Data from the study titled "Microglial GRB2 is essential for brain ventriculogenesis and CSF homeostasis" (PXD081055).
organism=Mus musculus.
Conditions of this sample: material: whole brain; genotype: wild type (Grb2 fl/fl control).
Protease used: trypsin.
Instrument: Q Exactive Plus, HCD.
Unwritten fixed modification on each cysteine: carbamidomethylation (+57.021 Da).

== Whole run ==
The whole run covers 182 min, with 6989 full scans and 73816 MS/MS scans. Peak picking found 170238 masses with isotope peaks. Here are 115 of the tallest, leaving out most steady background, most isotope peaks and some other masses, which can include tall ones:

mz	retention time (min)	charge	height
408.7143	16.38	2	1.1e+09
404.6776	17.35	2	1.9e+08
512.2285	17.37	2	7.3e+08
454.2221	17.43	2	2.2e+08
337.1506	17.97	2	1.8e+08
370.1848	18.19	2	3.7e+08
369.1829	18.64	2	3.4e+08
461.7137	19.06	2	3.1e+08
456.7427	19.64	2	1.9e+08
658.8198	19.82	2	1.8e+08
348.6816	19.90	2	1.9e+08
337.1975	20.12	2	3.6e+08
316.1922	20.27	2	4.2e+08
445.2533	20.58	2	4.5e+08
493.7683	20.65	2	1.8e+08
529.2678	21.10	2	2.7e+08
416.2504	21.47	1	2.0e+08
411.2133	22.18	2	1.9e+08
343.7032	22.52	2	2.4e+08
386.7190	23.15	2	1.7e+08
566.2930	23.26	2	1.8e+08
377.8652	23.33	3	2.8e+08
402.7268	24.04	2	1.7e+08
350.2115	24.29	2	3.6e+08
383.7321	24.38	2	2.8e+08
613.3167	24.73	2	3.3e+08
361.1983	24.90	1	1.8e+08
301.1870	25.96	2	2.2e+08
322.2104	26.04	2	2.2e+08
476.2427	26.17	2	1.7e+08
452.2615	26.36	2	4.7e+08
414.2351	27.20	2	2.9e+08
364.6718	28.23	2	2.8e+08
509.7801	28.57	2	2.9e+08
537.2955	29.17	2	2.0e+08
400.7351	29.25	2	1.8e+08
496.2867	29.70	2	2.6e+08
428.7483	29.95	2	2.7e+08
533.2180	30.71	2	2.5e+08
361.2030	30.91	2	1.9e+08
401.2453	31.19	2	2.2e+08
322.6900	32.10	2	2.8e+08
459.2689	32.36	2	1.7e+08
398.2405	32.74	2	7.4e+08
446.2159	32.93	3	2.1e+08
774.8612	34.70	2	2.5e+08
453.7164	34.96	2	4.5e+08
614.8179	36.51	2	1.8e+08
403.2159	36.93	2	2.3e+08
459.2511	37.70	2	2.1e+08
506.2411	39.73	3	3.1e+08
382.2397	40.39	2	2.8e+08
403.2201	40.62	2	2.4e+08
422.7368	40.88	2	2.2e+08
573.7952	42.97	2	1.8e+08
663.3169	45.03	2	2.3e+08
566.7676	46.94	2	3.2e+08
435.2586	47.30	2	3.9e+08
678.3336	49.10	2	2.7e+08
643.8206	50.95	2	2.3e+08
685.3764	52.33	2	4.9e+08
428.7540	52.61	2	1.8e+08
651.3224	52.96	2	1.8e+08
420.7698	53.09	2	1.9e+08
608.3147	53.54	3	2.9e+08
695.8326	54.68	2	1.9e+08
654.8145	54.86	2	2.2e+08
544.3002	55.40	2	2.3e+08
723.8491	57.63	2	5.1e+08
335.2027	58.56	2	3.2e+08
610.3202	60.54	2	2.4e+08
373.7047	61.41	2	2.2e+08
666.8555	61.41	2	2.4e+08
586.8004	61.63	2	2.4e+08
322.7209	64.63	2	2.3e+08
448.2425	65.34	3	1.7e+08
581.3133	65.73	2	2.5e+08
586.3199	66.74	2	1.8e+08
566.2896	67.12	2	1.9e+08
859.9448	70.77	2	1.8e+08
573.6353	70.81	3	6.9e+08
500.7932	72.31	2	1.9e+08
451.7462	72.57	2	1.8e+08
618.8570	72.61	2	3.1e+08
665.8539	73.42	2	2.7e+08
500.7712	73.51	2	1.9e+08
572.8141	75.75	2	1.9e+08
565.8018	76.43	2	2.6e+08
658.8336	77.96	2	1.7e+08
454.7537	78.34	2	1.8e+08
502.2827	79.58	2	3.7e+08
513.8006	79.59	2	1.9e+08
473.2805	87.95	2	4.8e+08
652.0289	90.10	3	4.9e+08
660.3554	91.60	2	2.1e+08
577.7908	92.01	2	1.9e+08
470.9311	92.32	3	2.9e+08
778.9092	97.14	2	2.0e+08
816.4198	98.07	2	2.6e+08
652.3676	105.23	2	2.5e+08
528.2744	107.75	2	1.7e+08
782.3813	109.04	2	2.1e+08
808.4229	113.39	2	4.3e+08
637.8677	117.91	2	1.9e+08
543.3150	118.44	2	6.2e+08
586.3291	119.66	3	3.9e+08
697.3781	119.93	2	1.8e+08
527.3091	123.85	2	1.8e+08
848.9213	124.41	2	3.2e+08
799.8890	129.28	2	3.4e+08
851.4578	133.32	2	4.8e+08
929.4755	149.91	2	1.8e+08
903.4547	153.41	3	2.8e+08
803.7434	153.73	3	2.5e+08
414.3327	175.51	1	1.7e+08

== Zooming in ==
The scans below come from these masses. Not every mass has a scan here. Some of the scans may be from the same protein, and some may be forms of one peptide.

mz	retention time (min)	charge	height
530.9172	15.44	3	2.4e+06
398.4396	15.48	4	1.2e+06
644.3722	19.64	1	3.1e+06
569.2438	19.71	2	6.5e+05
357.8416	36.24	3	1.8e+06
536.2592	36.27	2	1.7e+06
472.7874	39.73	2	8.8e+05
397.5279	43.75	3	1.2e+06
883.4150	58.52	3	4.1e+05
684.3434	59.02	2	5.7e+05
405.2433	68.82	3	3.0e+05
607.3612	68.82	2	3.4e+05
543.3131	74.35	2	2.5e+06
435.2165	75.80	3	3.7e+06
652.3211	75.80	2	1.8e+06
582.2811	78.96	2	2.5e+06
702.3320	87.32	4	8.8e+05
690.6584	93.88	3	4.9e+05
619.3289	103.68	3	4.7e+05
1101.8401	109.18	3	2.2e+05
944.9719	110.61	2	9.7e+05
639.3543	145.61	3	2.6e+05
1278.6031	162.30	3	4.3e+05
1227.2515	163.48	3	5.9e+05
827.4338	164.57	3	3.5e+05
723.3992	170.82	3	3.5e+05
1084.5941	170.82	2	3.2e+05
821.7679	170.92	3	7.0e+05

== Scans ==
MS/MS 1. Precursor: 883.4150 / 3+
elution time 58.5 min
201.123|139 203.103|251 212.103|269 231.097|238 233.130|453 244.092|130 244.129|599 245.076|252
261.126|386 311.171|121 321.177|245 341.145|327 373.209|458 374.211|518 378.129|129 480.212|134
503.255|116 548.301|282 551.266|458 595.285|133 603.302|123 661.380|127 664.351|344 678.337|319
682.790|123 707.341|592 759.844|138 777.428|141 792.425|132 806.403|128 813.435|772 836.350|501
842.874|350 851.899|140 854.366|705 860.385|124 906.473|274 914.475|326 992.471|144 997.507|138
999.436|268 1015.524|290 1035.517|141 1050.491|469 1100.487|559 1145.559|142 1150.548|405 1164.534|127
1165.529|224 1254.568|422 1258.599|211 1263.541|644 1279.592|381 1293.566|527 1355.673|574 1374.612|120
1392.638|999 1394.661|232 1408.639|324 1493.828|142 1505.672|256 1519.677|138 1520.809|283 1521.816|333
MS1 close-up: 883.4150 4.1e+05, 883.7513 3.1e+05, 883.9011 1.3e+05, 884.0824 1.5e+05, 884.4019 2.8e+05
Likeliest peptide: ITNHEDGSPVNEPNETTPLTEPEK
How sure: 90%
Runners-up: none
Source protein: Neural cell adhesion molecule 2 (Ncam2, O35136)
Fragment matches: 311.171 = b3-H2O, 341.145 = internal NEP, 373.209 = y3, 595.285 = b5, 603.302 = y5, 678.337 = y12 2+, 813.435 = y7, 836.350 = b8-H2O, 854.366 = b8, 914.475 = y8, 997.507 = y9-H2O, 1015.524 = y9, 1050.491 = b10, 1164.534 = b11, 1258.599 = y11, 1293.566 = b12, 1355.673 = y12

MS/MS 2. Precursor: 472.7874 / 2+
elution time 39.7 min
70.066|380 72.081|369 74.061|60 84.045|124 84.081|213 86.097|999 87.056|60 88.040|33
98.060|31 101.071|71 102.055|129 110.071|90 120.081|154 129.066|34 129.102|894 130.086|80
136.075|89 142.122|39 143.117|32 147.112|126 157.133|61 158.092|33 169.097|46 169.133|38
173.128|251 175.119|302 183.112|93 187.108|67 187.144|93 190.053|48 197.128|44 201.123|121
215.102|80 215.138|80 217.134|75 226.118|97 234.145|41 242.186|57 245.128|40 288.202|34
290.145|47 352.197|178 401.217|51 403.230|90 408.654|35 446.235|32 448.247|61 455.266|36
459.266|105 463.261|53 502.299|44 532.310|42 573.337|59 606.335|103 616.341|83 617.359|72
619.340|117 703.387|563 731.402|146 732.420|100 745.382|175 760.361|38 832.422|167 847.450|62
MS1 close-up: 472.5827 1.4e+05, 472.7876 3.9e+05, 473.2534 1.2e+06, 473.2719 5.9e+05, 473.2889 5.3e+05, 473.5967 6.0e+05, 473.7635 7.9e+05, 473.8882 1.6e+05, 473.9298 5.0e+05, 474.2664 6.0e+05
Likeliest peptide: LKPFGVQR
How sure: 20%
Runners-up: KLIQWTR (prob. 10%); KLLQWTR (prob. 10%)
Fragment matches for the first candidate: 70.066 = P immonium, 72.081 = V immonium, 84.045 = Q-NH3 immonium, 84.081 = K-NH3 immonium, 86.097 = L/I immonium, 101.071 = Q immonium, 120.081 = F immonium, 158.092 = y1-NH3, 175.119 = y1, 242.186 = b2, 352.197 = y6 2+, 401.217 = internal PFGV, 459.266 = y4, 606.335 = y5, 703.387 = y6

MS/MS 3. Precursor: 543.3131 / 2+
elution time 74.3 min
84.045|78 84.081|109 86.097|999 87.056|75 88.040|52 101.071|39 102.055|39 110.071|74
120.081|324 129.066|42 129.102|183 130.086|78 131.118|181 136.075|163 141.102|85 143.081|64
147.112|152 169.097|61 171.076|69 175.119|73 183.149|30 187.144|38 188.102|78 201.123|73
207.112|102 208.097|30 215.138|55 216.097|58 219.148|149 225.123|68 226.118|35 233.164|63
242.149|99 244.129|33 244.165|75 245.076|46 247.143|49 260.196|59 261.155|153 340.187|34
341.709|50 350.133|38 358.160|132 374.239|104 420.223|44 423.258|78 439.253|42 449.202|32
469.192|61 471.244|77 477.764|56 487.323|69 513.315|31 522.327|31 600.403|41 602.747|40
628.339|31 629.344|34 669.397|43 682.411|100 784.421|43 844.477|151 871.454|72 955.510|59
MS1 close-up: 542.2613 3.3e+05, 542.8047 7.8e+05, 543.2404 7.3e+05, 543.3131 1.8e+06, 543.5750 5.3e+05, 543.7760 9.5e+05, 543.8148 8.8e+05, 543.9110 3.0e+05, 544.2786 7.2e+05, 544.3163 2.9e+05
Likeliest peptide: LQDELLLNK
How sure: 99%
Runners-up: none
Source protein: Liprin-alpha-3 (Ppfia3, P60469)
Fragment matches: 84.045 = E-H2O immonium, 84.081 = K-NH3 immonium, 86.097 = L/I immonium, 87.056 = N immonium, 88.040 = D immonium, 101.071 = Q immonium, 102.055 = E immonium, 129.102 = y1-H2O, 130.086 = y1-NH3, 147.112 = y1, 225.123 = b2-NH3, 242.149 = b2, 244.129 = y2-NH3, 244.165 = y4 2+, 261.155 = y2, 358.160 = internal DEL, 374.239 = y3, 469.192 = b4-NH3, 471.244 = internal DELL, 477.764 = y8-H2O 2+, 487.323 = y4, 600.403 = y5, 844.477 = y7, 955.510 = y8-NH3
Likely co-fragmented peptide: NTSDFVYLK (2+, m/z 543.78): 216.097 = b2, 260.196 = y2, 423.258 = y3, 522.327 = y4, 669.397 = y5, 784.421 = y6, 871.454 = y7

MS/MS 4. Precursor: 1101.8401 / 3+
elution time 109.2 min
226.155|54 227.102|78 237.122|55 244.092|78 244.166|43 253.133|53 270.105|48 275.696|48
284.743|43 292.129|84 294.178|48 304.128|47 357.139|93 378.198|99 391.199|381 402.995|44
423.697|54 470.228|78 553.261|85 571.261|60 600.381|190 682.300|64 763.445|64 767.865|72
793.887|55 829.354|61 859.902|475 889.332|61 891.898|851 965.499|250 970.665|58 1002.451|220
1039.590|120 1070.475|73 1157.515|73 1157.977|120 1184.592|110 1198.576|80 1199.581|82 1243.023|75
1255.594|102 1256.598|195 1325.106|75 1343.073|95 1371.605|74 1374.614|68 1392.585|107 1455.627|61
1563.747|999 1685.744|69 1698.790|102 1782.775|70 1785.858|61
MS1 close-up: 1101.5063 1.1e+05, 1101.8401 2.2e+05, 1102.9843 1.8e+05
Likeliest peptide: unidentified

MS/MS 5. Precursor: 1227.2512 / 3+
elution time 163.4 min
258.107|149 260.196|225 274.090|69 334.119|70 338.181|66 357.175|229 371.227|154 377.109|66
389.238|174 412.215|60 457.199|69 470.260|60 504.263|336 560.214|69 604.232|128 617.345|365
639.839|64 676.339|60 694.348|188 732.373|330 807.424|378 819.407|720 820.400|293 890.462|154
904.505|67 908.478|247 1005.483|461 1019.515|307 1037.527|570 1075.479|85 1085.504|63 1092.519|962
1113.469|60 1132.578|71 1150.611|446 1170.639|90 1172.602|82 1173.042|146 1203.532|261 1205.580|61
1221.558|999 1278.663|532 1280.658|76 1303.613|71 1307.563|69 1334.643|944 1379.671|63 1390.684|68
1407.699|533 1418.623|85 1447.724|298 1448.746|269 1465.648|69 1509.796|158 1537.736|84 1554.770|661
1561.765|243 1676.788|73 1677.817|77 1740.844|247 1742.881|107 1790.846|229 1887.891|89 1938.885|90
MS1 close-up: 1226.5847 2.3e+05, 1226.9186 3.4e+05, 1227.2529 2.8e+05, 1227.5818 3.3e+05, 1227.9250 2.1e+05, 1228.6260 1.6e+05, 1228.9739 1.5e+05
Likeliest peptide: IENISHLTELQEFWM[Oxidation]NDNLLESWSDLDELK at M+2
How sure: 98%
Runners-up: none
Source protein: Protein phosphatase 1 regulatory subunit 7 (Ppp1r7, Q3UM45)
Fragment matches: 258.107 = internal QE, 260.196 = y2, 334.119 = internal WM[Oxidation], 338.181 = internal ISH, 357.175 = b3, 371.227 = y3-H2O, 377.109 = internal M[Oxidation]ND, 389.238 = y3, 457.199 = internal NDNL, 470.260 = b4, 504.263 = y4, 617.345 = y5, 639.839 = b11 2+, 676.339 = b6-H2O, 694.348 = b6, 732.373 = y6, 807.424 = b7, 819.407 = y7, 890.462 = b8-H2O, 908.478 = b8, 1005.483 = y8, 1019.515 = b9-H2O, 1037.527 = b9, 1075.479 = y9-NH3, 1092.519 = y9, 1150.611 = b10, 1221.558 = y10, 1278.663 = b11, 1334.643 = y11, 1390.684 = b12-NH3, 1407.699 = b12, 1447.724 = y12, 1537.736 = b13-NH3, 1554.770 = b13, 1561.765 = y13, 1676.788 = y14, 1740.844 = b14, 1790.846 = y15, 1887.891 = b15

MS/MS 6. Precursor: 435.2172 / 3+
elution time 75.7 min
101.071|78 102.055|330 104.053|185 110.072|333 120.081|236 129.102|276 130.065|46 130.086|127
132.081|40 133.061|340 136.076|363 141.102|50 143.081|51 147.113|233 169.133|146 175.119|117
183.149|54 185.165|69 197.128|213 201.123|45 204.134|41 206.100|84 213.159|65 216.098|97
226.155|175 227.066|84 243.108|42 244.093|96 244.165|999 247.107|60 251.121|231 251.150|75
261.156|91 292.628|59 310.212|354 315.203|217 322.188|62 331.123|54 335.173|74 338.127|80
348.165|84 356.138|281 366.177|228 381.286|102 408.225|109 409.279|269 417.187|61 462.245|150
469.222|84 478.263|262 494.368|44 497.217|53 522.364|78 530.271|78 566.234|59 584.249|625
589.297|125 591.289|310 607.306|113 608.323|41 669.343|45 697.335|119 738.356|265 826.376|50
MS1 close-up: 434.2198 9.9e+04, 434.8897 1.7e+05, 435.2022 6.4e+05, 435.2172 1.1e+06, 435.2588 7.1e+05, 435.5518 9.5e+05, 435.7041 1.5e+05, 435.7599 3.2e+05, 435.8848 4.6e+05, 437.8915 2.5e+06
Likeliest peptide: SMHLDIEYAPK
How sure: 99%
Runners-up: none
Source protein: Neural cell adhesion molecule 2 (Ncam2, O35136)
Fragment matches: 102.055 = E immonium, 104.053 = M immonium, 110.072 = H immonium, 129.102 = y1-H2O, 130.086 = y1-NH3, 136.076 = Y immonium, 147.113 = y1, 226.155 = y2-H2O, 244.165 = y2, 251.150 = internal HL, 292.628 = b5 2+, 315.203 = y3, 338.127 = b3-H2O, 356.138 = b3, 366.177 = internal HLD, 469.222 = b4, 478.263 = y4, 497.217 = internal MHLD, 566.234 = b5-H2O, 584.249 = b5, 589.297 = y5-H2O, 607.306 = y5, 697.335 = b6, 826.376 = b7

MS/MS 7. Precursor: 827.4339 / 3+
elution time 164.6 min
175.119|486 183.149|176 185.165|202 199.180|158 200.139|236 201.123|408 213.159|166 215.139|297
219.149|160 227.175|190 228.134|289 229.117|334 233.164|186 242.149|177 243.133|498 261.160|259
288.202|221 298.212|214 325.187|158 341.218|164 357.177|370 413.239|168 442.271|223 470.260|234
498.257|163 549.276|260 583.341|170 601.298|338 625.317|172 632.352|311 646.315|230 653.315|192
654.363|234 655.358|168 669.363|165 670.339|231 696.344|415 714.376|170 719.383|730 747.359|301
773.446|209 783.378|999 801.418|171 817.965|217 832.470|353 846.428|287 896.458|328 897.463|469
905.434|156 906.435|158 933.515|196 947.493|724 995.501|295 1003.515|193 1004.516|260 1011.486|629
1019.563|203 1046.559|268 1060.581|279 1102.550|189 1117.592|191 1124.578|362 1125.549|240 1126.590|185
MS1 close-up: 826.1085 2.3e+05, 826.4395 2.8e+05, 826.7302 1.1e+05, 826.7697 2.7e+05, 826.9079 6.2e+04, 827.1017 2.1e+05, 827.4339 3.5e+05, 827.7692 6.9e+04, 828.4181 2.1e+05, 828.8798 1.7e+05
Likeliest peptide: IENLEALTELEVLDISFNM[Oxidation]LR at M+2
How sure: 99%
Runners-up: none
Source protein: Protein phosphatase 1 regulatory subunit 7 (Ppp1r7, Q3UM45)
Fragment matches: 175.119 = y1, 215.139 = a2, 243.133 = b2, 288.202 = y2, 357.177 = b3, 470.260 = b4, 549.276 = y4, 632.352 = y5-CH4SO, 653.315 = b6-NH3, 670.339 = b6, 696.344 = y5, 719.383 = y6-CH4SO, 783.378 = y6, 832.470 = y7-CH4SO, 896.458 = y7, 897.463 = y7 isotope, 947.493 = y8-CH4SO, 995.501 = b9-H2O, 1011.486 = y8, 1060.581 = y9-CH4SO, 1124.578 = y9, 1126.590 = b10

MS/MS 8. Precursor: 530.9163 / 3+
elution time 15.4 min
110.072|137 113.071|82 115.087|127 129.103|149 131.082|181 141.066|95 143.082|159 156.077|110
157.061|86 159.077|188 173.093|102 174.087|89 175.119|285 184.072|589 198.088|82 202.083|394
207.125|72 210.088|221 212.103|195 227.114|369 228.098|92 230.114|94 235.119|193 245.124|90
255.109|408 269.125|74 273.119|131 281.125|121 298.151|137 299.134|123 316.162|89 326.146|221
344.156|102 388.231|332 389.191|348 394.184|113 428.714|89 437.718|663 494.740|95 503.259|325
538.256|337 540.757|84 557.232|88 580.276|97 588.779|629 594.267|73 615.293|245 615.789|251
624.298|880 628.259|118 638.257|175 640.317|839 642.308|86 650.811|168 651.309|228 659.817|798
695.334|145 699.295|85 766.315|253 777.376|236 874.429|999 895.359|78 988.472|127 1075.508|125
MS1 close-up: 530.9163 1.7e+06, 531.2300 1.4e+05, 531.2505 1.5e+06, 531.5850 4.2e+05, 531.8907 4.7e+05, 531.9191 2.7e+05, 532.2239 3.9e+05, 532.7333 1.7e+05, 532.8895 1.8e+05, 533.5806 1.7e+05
Likeliest peptide: GGSAAATSNPHHDNVR
How sure: 99%
Runners-up: none
Source protein: Mitochondrial fission factor (Mff, Q6PCP5)
Fragment matches: 110.072 = H immonium, 115.087 = internal AA-CO, 131.082 = internal SA-CO, 141.066 = internal SA-H2O, 143.082 = internal AA, 159.077 = internal SA, 173.093 = internal AT, 174.087 = a3, 175.119 = y1, 184.072 = b3-H2O, 202.083 = b3, 207.125 = internal PH-CO, 212.103 = internal NP, 230.114 = internal SAA, 235.119 = internal PH, 245.124 = a4, 255.109 = b4-H2O, 273.119 = b4, 281.125 = internal SNP-H2O, 299.134 = internal SNP, 316.162 = a5, 326.146 = b5-H2O, 344.156 = b5, 388.231 = y3, 389.191 = y6 2+, 428.714 = y7-H2O 2+, 437.718 = y7 2+, 494.740 = y8 2+, 503.259 = y4, 538.256 = y9 2+, 588.779 = y10 2+, 615.293 = y11-H2O 2+, 615.789 = y11-NH3 2+, 624.298 = y11 2+, 640.317 = y5, 650.811 = y12-H2O 2+, 651.309 = y12-NH3 2+, 659.817 = y12 2+, 695.334 = y13 2+, 777.376 = y6, 874.429 = y7, 988.472 = y8, 1075.508 = y9

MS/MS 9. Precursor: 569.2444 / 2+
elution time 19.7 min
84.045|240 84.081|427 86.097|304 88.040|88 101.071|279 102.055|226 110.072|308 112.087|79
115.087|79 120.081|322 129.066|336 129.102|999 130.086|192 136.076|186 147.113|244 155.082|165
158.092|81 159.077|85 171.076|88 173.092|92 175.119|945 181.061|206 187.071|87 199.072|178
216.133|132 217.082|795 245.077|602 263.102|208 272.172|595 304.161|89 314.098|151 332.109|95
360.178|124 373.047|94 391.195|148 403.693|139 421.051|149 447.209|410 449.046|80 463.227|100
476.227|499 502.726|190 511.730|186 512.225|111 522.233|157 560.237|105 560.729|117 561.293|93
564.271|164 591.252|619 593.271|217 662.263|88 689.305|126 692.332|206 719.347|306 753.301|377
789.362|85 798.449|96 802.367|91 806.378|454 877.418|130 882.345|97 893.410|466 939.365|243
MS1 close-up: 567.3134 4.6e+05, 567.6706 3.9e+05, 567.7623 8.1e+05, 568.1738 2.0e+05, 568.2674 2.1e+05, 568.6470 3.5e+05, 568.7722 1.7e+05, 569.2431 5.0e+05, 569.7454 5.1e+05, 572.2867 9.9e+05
Likeliest peptide: DESSKDWDR
How sure: 99%
Runners-up: none
Source protein: Liprin-alpha-3 (Ppfia3, P60469)
Fragment matches: 84.045 = E-H2O immonium, 84.081 = K-NH3 immonium, 88.040 = a1, 102.055 = E immonium, 112.087 = R-NH3 immonium, 158.092 = y1-NH3, 175.119 = y1, 216.133 = internal SK, 217.082 = a2, 245.077 = b2, 314.098 = b3-H2O, 332.109 = b3, 360.178 = y5 2+, 403.693 = y6 2+, 447.209 = y7 2+, 476.227 = y3, 502.726 = y8-H2O 2+, 511.730 = y8 2+, 560.237 = prec-H2O 2+, 560.729 = prec-NH3 2+, 591.252 = y4, 662.263 = b6, 719.347 = y5, 806.378 = y6, 893.410 = y7

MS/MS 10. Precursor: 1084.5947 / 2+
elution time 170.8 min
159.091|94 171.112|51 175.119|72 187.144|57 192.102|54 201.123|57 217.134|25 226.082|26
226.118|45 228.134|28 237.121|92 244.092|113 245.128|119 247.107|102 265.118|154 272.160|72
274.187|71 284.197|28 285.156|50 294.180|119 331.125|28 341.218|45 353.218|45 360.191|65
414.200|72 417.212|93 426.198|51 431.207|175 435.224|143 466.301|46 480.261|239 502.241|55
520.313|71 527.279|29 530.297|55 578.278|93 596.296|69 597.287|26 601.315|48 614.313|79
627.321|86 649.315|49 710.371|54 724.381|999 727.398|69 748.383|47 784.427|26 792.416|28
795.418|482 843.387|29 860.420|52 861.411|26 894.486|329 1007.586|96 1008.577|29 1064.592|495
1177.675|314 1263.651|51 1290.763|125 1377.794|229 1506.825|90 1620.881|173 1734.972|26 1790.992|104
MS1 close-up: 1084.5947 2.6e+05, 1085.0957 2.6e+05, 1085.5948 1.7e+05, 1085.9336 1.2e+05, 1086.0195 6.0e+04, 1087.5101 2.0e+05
Likeliest peptide: YTIGLNESLLGIVAPFWFK
How sure: 99%
Runners-up: none
Source protein: Enoyl-CoA delta isomerase 1, mitochondrial (Eci1, P42125)
Fragment matches: 159.091 = W immonium, 171.112 = internal IG, 201.123 = internal SL, 217.134 = internal PF-CO, 226.082 = internal NE-H2O, 228.134 = internal LN, 237.121 = a2, 244.092 = internal NE, 245.128 = internal PF, 247.107 = b2-H2O, 265.118 = b2, 272.160 = internal TIG, 284.197 = internal IGL, 285.156 = internal GLN, 294.180 = y2, 331.125 = internal NES, 341.218 = internal GIVA, 360.191 = b3-H2O, 414.200 = internal GLNE, 417.212 = b4-H2O, 431.207 = internal PFW, 435.224 = b4, 480.261 = y3, 502.241 = internal APFW, 530.297 = b5-H2O, 578.278 = internal PFWF, 627.321 = y4, 724.381 = y5, 795.418 = y6, 860.420 = b8-H2O, 894.486 = y7, 1064.592 = y9, 1177.675 = y10, 1290.763 = y11, 1377.794 = y12, 1506.825 = y13, 1620.881 = y14, 1790.992 = y16

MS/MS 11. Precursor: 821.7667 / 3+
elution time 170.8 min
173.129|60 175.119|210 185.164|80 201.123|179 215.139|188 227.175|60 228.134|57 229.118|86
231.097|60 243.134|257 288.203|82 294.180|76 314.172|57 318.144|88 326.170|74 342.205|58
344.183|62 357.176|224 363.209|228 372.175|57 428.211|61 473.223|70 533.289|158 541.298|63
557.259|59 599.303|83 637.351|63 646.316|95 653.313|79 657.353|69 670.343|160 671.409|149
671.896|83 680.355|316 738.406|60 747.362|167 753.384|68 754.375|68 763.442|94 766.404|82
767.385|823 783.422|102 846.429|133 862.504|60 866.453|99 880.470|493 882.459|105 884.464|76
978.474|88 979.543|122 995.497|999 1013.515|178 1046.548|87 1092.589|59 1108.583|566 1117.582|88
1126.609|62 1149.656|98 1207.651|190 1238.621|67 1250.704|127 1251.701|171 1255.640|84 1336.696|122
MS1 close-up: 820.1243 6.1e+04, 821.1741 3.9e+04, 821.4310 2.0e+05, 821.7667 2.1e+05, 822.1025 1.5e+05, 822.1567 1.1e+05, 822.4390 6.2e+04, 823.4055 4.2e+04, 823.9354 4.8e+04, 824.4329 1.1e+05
Likeliest peptide: IENLEALTELEVLDISFNMLR at M+1
How sure: 99%
Runners-up: none
Source protein: Protein phosphatase 1 regulatory subunit 7 (Ppp1r7, Q3UM45)
Fragment matches: 173.129 = internal IS-CO, 175.119 = y1, 201.123 = internal IS, 215.139 = a2, 228.134 = internal NL, 229.118 = internal EV, 231.097 = internal TE, 243.134 = b2, 288.203 = y2, 314.172 = internal LEA, 326.170 = internal LTE-H2O, 342.205 = internal LEV, 344.183 = internal LTE, 357.176 = b3, 372.175 = internal ELE, 428.211 = internal NLEA, 473.223 = internal TELE, 533.289 = y4, 599.303 = b5, 653.313 = b6-NH3, 670.343 = b6, 680.355 = y5, 766.404 = b7-NH3, 767.385 = y6, 783.422 = b7, 866.453 = b8-H2O, 880.470 = y7, 884.464 = b8, 978.474 = y8-NH3, 995.497 = y8, 1013.515 = b9, 1108.583 = y9, 1207.651 = y10, 1238.621 = b11-NH3, 1255.640 = b11, 1336.696 = y11

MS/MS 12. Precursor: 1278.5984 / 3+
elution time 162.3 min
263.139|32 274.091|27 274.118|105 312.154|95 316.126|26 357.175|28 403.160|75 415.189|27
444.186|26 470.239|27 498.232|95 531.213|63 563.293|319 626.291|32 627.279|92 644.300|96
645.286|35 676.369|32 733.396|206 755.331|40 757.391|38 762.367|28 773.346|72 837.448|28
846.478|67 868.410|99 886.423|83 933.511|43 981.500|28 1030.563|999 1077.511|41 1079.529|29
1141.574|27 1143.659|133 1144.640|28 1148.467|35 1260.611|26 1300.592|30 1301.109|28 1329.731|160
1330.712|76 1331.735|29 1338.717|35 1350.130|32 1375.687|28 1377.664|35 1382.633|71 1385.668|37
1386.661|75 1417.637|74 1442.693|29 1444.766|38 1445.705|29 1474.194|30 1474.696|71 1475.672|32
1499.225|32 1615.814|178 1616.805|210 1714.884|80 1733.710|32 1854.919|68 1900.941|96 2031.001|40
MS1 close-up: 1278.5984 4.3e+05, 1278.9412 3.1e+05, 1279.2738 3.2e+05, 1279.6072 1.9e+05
Likeliest peptide: EISWEQILAYGDM[Oxidation]N[Deamidated]HEWVGNDWLPSLGLPQYR
How sure: 50%
Runners-up: EISWEQILAYGDM[Oxidation]NHEWVGNDWLPSLGLPQYR at M+1 (prob. 30%)
A deamidated peptide is hard to tell from a heavier isotope of the unmodified one.
Source protein: Liprin-alpha-3 (Ppfia3, P60469), if the peptide is right
Fragment matches for the first candidate: 274.118 = internal SW, 312.154 = b3-H2O, 316.126 = internal WE, 403.160 = internal SWE, 444.186 = internal WEQ, 498.232 = b4-H2O, 563.293 = y4, 627.279 = b5-H2O, 645.286 = b5, 676.369 = y5, 733.396 = y6, 755.331 = b6-H2O, 773.346 = b6, 846.478 = y7, 868.410 = b7-H2O, 886.423 = b7, 933.511 = y8, 981.500 = b8-H2O, 1030.563 = y9, 1143.659 = y10, 1301.109 = y22 2+, 1329.731 = y11, 1382.633 = y23 2+, 1442.693 = y25-CH4SO 2+, 1444.766 = y12, 1474.696 = y25 2+, 1615.814 = y14, 1616.805 = y14 isotope, 1714.884 = y15, 1900.941 = y16

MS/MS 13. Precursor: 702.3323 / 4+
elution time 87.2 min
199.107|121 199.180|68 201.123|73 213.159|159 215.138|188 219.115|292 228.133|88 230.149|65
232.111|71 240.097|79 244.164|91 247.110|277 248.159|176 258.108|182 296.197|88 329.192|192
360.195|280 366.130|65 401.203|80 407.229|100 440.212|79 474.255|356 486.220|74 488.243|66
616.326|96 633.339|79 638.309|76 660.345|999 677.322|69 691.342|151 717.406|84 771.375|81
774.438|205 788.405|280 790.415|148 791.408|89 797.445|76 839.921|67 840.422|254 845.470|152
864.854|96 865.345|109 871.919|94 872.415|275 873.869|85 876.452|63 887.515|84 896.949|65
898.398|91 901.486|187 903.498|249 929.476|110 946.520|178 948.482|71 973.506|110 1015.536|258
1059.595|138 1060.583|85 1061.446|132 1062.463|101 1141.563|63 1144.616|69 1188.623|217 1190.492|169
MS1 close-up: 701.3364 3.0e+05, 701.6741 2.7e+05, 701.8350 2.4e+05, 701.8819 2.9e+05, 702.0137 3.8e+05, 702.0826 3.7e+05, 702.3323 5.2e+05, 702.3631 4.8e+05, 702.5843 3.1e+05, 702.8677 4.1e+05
Likeliest peptide: TPTGNVWMTHEEM[Oxidation]ESLTAATKPETK at M+1
How sure: 45%
Runners-up: TPTGNVWM[Oxidation]THEEMESLTAATKPETK at M+1 (prob. 40%)
Same sequence; the site is what is uncertain.
Source protein: Liprin-alpha-3 (Ppfia3, P60469)
Fragment matches for the first candidate: 199.107 = b2, 230.149 = y2-H2O, 248.159 = y2, 474.255 = y4, 774.438 = y7, 845.470 = y8, 864.854 = b15-H2O 2+, 865.345 = b15-NH3 2+, 873.869 = b15 2+, 929.476 = y9-NH3, 946.520 = y9, 1059.595 = y10

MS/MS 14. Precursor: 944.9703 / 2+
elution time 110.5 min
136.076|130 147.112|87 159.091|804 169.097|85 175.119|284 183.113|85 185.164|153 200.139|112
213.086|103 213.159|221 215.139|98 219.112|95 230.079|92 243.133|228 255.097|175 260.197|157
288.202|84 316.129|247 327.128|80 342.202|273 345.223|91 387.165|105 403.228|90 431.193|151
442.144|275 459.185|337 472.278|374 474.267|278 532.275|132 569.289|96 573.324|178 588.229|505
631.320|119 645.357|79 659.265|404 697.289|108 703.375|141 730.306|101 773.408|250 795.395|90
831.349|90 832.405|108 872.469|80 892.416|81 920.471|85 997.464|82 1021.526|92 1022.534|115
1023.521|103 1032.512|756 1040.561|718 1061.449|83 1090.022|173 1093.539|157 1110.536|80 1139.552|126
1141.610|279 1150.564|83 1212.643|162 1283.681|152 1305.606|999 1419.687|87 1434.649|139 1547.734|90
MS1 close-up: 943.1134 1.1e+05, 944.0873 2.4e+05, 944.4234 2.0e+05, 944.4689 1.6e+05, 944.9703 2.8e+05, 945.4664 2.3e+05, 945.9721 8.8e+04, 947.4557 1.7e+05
Likeliest peptide: VLELEPDNFEATNELR
How sure: 99%
Runners-up: none
Source protein: RNA polymerase II-associated protein 3 (Rpap3, Q9D706)
Fragment matches: 175.119 = y1, 185.164 = a2, 213.159 = b2, 288.202 = y2, 327.128 = internal PDN, 342.202 = b3, 703.375 = y6, 1305.606 = y11, 1434.649 = y12, 1547.734 = y13

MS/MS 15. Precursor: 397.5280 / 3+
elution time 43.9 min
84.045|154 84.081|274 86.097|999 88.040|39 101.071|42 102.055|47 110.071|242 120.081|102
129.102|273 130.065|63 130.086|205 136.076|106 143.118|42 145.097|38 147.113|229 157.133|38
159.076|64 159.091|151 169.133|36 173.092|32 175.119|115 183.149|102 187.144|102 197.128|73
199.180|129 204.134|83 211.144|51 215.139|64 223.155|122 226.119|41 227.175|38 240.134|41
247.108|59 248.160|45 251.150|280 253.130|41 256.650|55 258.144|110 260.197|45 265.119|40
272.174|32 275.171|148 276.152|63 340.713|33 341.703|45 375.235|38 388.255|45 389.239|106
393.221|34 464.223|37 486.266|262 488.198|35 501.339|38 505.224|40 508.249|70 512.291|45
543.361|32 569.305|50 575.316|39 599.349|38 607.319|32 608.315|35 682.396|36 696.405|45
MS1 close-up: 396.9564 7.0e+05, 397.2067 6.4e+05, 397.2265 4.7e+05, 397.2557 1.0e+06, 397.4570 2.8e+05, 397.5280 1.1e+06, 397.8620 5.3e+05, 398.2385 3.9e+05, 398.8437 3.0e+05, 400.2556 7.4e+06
Likeliest peptide: DKEDQWLEK
How sure: 99%
Runners-up: none
Source protein: Neural cell adhesion molecule 2 (Ncam2, O35136)
Fragment matches: 84.045 = E-H2O immonium, 84.081 = K-NH3 immonium, 86.097 = L/I immonium, 88.040 = a1, 101.071 = Q immonium, 102.055 = E immonium, 129.102 = y1-H2O, 130.086 = y1-NH3, 147.113 = y1, 159.091 = W immonium, 226.119 = b2-H2O, 258.144 = y2-H2O, 276.152 = y2, 389.239 = y3, 488.198 = b4, 575.316 = y4

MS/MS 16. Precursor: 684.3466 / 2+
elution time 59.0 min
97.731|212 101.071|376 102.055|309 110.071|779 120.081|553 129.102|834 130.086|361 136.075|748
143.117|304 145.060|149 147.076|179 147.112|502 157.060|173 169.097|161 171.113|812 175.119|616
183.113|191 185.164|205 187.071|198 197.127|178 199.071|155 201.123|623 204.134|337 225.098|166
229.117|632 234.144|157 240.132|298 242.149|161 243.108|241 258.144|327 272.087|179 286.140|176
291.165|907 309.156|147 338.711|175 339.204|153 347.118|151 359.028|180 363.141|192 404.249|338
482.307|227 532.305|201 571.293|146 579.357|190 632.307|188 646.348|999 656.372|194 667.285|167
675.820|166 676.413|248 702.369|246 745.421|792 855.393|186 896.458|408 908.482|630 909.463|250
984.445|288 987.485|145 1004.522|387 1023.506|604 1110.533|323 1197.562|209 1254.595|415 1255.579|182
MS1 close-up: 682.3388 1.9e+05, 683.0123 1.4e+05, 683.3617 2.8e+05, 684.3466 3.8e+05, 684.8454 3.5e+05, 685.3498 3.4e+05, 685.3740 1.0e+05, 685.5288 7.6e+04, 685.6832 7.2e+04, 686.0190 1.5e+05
Likeliest peptide: LGSSDYVNQISGK
How sure: 99%
Runners-up: none
Source protein: Oxysterol-binding protein-related protein 8 (Osbpl8, B9EJ86)
Fragment matches: 101.071 = Q immonium, 129.102 = y1-H2O, 130.086 = y1-NH3, 136.075 = Y immonium, 143.117 = a2, 145.060 = internal GS, 147.112 = y1, 171.113 = b2, 183.113 = internal IS-H2O, 201.123 = internal IS, 204.134 = y2, 240.132 = b3-H2O, 242.149 = internal QI, 243.108 = internal NQ, 258.144 = b3, 291.165 = y3, 347.118 = internal GSSD, 404.249 = y4, 532.305 = y5, 646.348 = y6, 675.820 = prec-NH3 2+, 745.421 = y7, 908.482 = y8, 1023.506 = y9, 1110.533 = y10, 1197.562 = y11, 1254.595 = y12

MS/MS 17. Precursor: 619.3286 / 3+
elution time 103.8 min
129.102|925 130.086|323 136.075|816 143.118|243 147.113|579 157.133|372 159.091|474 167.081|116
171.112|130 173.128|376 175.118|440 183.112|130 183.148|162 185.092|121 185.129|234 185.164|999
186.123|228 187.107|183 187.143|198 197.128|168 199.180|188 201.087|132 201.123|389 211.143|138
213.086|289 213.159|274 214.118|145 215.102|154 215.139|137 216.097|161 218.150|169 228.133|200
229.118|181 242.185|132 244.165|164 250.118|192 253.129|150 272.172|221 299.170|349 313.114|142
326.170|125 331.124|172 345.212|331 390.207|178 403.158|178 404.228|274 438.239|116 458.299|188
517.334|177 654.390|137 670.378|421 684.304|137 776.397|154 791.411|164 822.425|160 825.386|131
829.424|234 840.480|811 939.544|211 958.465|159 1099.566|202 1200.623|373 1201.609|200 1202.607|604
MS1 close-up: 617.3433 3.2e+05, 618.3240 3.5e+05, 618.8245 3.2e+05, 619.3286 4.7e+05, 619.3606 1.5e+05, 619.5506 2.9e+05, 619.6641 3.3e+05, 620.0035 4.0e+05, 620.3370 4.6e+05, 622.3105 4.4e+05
Likeliest peptide: LVDSQITCVWHGTLVK
How sure: 99%
Runners-up: none
Source protein: FAST kinase domain-containing protein 4 (Tbrg4, Q91YM4)
Fragment matches: 129.102 = y1-H2O, 130.086 = y1-NH3, 147.113 = y1, 159.091 = W immonium, 185.164 = a2, 213.159 = b2, 313.114 = internal DSQ-H2O, 331.124 = internal DSQ, 517.334 = y5, 654.390 = y6, 822.425 = y14 2+, 840.480 = y7, 939.544 = y8, 1099.566 = y9, 1200.623 = y10, 1202.607 = b10

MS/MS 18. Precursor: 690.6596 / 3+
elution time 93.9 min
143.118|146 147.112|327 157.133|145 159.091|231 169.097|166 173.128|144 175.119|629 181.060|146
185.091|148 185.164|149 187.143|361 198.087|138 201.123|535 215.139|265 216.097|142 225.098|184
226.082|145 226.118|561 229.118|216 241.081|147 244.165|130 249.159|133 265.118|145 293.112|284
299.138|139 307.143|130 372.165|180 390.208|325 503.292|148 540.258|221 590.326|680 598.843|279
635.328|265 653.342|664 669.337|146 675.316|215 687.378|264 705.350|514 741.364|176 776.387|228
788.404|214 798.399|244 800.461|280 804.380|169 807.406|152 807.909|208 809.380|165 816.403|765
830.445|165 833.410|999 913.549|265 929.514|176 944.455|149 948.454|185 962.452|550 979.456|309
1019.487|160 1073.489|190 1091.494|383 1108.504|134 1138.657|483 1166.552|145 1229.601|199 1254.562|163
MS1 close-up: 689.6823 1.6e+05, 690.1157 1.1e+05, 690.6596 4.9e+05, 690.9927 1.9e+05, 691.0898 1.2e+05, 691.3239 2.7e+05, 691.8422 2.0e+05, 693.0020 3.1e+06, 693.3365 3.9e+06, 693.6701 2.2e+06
Likeliest peptide: HSFPALYYEEGADSLSQR
How sure: 99%
Runners-up: none
Source protein: Protein phosphatase 1 regulatory subunit 29 (Elfn2, Q68FM6)
Fragment matches: 169.097 = internal PA, 173.128 = internal SL-CO, 175.119 = y1, 198.087 = internal SQ-H2O, 201.123 = internal SL, 216.097 = internal SQ, 225.098 = b2, 265.118 = internal YE-CO, 293.112 = internal YE, 372.165 = b3, 390.208 = y3, 503.292 = y4, 540.258 = b5, 590.326 = y5, 635.328 = b6-H2O, 653.342 = b6, 705.350 = y6, 776.387 = y7, 788.404 = a7, 798.399 = b7-H2O, 816.403 = b7, 833.410 = y8, 962.452 = y9, 979.456 = b8, 1073.489 = y10-H2O, 1091.494 = y10, 1108.504 = b9, 1254.562 = y11

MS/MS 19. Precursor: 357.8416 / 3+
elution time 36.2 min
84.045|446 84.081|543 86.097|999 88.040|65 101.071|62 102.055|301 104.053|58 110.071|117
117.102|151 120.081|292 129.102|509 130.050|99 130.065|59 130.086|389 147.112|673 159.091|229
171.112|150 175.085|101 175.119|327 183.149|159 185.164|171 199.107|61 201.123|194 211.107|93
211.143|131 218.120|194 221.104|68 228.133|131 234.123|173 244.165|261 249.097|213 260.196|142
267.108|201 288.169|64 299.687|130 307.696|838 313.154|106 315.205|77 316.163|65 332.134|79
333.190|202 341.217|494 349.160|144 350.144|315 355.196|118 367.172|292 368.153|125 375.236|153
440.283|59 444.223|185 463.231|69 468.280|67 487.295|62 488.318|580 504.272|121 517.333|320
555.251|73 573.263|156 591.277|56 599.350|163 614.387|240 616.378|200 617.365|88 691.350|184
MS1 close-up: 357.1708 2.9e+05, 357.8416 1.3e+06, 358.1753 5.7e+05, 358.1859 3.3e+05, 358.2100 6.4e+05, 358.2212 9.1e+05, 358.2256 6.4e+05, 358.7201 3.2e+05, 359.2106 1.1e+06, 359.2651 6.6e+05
Likeliest peptide: EHTIEEWK
How sure: 99%
Runners-up: none
Source protein: Mitogen-activated protein kinase 8 (Mapk8, Q91Y86) (or a close relative)
Fragment matches: 84.045 = E-H2O immonium, 84.081 = K-NH3 immonium, 86.097 = L/I immonium, 102.055 = a1, 110.071 = H immonium, 129.102 = y1-H2O, 130.086 = y1-NH3, 147.112 = y1, 159.091 = W immonium, 249.097 = b2-H2O, 267.108 = b2, 316.163 = y2-NH3, 333.190 = y2, 350.144 = b3-H2O, 368.153 = b3, 444.223 = y3-H2O, 463.231 = b4-H2O, 573.263 = y4-H2O, 591.277 = y4

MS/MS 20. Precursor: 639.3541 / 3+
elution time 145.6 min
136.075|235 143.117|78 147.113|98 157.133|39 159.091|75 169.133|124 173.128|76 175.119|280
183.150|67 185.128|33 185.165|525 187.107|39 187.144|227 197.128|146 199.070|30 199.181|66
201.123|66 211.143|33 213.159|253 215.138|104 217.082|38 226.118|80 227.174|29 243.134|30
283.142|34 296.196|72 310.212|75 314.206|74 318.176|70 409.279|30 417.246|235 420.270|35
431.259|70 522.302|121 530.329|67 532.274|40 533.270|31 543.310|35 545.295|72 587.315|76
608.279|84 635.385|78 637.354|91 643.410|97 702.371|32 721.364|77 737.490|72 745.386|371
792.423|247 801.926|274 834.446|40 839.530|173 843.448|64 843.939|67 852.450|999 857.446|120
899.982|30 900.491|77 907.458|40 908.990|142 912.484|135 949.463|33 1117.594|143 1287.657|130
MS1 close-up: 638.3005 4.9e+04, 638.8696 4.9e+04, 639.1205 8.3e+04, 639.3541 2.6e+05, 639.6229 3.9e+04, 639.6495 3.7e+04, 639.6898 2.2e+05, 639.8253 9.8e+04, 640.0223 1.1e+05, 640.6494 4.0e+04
Likeliest peptide: VLTLSERPLDFLDLER
How sure: 99%
Runners-up: none
Source protein: Mitochondrial fission factor (Mff, Q6PCP5)
Fragment matches: 173.128 = internal LS-CO, 175.119 = y1, 183.150 = internal PL-CO, 185.165 = a2, 187.144 = internal LT-CO, 197.128 = internal LT-H2O, 199.070 = internal SE-H2O, 201.123 = internal LS, 211.143 = internal PL, 213.159 = b2, 215.138 = internal LT, 217.082 = internal SE, 243.134 = internal LE, 296.196 = b3-H2O, 314.206 = b3, 409.279 = b4-H2O, 417.246 = y3, 532.274 = y4, 637.354 = y10 2+, 745.386 = y12 2+, 792.423 = y6, 801.926 = y13 2+, 843.448 = y14-H2O 2+, 843.939 = y14-NH3 2+, 852.450 = y14 2+, 899.982 = y15-H2O 2+, 907.458 = y7, 908.990 = y15 2+, 1117.594 = y9

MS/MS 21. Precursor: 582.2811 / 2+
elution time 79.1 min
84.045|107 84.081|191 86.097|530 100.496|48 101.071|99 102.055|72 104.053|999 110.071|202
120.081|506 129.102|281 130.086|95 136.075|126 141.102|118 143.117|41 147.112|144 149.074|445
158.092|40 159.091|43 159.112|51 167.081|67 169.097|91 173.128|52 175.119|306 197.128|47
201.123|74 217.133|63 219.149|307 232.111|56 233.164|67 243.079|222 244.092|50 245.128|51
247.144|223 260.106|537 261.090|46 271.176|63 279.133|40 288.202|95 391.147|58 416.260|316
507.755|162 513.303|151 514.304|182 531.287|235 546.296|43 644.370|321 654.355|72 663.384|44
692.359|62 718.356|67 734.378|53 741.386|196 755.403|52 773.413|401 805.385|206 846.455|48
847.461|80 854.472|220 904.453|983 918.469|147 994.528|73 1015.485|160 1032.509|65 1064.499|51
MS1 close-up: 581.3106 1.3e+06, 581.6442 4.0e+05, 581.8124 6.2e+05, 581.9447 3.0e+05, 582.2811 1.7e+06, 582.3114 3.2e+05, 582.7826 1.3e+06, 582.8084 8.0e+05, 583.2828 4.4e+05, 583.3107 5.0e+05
Likeliest peptide: MQMEIDQLR
How sure: 99%
Runners-up: none
Source protein: Liprin-alpha-3 (Ppfia3, P60469)
Fragment matches: 84.045 = E-H2O immonium, 86.097 = L/I immonium, 101.071 = Q immonium, 102.055 = E immonium, 104.053 = M immonium, 158.092 = y1-NH3, 175.119 = y1, 232.111 = a2, 243.079 = b2-NH3, 244.092 = internal DQ, 260.106 = b2, 261.090 = internal ME, 271.176 = y2-NH3, 288.202 = y2, 391.147 = b3, 416.260 = y3, 507.755 = y8-H2O 2+, 531.287 = y4, 644.370 = y5, 755.403 = y6-H2O, 773.413 = y6, 904.453 = y7, 1015.485 = y8-NH3, 1032.509 = y8

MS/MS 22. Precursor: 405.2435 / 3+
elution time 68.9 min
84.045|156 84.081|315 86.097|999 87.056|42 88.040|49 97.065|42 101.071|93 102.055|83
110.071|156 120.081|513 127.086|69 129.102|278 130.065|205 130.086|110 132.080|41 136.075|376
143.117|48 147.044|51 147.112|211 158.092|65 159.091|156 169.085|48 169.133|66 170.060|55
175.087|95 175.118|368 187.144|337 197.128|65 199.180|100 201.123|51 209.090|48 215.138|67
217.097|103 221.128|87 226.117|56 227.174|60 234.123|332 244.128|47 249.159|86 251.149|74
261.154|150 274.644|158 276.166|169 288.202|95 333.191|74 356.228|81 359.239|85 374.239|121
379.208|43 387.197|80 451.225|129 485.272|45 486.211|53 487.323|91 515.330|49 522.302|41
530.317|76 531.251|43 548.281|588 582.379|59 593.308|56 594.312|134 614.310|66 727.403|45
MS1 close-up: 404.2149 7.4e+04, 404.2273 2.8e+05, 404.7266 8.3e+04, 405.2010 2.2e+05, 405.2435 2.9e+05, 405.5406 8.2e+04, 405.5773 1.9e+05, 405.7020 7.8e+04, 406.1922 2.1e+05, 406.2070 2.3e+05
Against scan 3, this peptide measures about 128.10 Da heavier. The peaks in common include that scan's y1, y2, y3 and y4.
Likeliest peptide: KLQDELLLNK
How sure: 99%
Runners-up: none
Source protein: Liprin-alpha-3 (Ppfia3, P60469)
Fragment matches: 84.045 = E-H2O immonium, 84.081 = K-NH3 immonium, 86.097 = L/I immonium, 87.056 = N immonium, 88.040 = D immonium, 101.071 = Q immonium, 102.055 = E immonium, 129.102 = y1-H2O, 130.086 = y1-NH3, 147.112 = y1, 244.128 = y2-NH3, 261.154 = y2, 356.228 = y6-H2O 2+, 374.239 = y3, 485.272 = b4, 487.323 = y4, 614.310 = b5, 727.403 = b6

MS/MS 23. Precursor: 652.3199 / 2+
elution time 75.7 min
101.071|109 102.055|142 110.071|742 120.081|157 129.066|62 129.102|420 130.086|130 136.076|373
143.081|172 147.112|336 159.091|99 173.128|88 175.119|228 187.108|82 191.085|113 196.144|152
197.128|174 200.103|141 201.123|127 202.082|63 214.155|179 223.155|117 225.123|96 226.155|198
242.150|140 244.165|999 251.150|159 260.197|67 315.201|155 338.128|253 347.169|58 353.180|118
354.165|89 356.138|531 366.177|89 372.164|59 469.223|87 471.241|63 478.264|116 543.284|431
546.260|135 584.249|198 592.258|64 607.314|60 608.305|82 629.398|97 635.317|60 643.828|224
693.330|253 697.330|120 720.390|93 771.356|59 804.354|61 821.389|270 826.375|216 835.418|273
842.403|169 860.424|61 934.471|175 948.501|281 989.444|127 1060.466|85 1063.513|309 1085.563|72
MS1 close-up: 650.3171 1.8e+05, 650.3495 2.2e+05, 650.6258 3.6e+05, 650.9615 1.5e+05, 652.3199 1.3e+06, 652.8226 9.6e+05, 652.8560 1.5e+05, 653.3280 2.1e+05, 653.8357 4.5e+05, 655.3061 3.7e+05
Same neutral mass as scan 6, in a different charge state and at about the same time. Shared peaks include scan 6's b5, b6, b7, y1, y2, y3, y4 and y5.
Likeliest peptide: SMHLDIEYAPK
How sure: 99%
Runners-up: none
Source protein: Neural cell adhesion molecule 2 (Ncam2, O35136)
Fragment matches: 102.055 = E immonium, 110.071 = H immonium, 129.102 = y1-H2O, 130.086 = y1-NH3, 136.076 = Y immonium, 147.112 = y1, 191.085 = a2, 223.155 = internal HL-CO, 226.155 = y2-H2O, 244.165 = y2, 251.150 = internal HL, 315.201 = y3, 338.128 = b3-H2O, 356.138 = b3, 366.177 = internal HLD, 469.223 = b4, 471.241 = internal LDIE, 478.264 = y4, 543.284 = y9 2+, 584.249 = b5, 607.314 = y5, 697.330 = b6, 720.390 = y6, 826.375 = b7, 835.418 = y7, 948.501 = y8, 989.444 = b8, 1060.466 = b9, 1085.563 = y9

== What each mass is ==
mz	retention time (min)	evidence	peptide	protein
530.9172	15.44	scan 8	GGSAAATSNPHHDNVR	Mff
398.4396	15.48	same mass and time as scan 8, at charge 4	GGSAAATSNPHHDNVR	Mff
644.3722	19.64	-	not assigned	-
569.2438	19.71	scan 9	DESSKDWDR	Ppfia3
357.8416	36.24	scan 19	EHTIEEWK	Mapk8 (or a close relative)
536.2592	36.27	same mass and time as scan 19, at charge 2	EHTIEEWK	Mapk8 (or a close relative)
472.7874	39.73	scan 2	LKPFGVQR (only a guess)	-
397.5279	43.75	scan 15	DKEDQWLEK	Ncam2
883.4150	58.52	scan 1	ITNHEDGSPVNEPNETTPLTEPEK	Ncam2
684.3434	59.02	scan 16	LGSSDYVNQISGK	Osbpl8
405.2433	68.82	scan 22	KLQDELLLNK	Ppfia3
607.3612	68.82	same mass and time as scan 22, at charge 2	KLQDELLLNK	Ppfia3
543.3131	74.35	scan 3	LQDELLLNK	Ppfia3
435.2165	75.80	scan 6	SMHLDIEYAPK	Ncam2
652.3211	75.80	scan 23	SMHLDIEYAPK	Ncam2
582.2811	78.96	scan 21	MQMEIDQLR	Ppfia3
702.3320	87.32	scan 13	TPTGNVWMTHEEM[Oxidation]ESLTAATKPETK at M+1 (site uncertain)	Ppfia3
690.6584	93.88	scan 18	HSFPALYYEEGADSLSQR	Elfn2
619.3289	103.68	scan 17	LVDSQITCVWHGTLVK	Tbrg4
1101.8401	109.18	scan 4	not assigned	-
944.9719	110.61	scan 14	VLELEPDNFEATNELR	Rpap3
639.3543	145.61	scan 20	VLTLSERPLDFLDLER	Mff
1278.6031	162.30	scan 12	EISWEQILAYGDM[Oxidation]N[Deamidated]HEWVGNDWLPSLGLPQYR (uncertain)	Ppfia3, if the peptide is right
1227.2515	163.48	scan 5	IENISHLTELQEFWM[Oxidation]NDNLLESWSDLDELK at M+2	Ppp1r7
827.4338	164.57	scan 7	IENLEALTELEVLDISFNM[Oxidation]LR at M+2	Ppp1r7
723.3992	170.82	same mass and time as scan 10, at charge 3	YTIGLNESLLGIVAPFWFK	Eci1
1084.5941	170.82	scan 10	YTIGLNESLLGIVAPFWFK	Eci1
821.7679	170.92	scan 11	IENLEALTELEVLDISFNMLR at M+1	Ppp1r7

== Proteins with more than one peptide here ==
- Scans 1, 6, 15 and 23: 3 peptides of Neural cell adhesion molecule 2 (Ncam2, O35136). These scans cover residues 392-402, 634-642 and 779-802 of its 837 residues.
- Scans 3, 9, 13, 21 and 22: 5 peptides of Liprin-alpha-3 (Ppfia3, P60469). These scans cover residues 471-480, 490-498, 551-559 and 915-939 of its 1194 residues. Scan 12 may belong here too.
- Scans 5, 7 and 11: 2 peptides of Protein phosphatase 1 regulatory subunit 7 (Ppp1r7, Q3UM45). These scans cover residues 136-156 and 290-319 of its 361 residues.
- Scans 8 and 20: 2 peptides of Mitochondrial fission factor (Mff, Q6PCP5). These scans cover residues 93-108 and 205-220 of its 291 residues.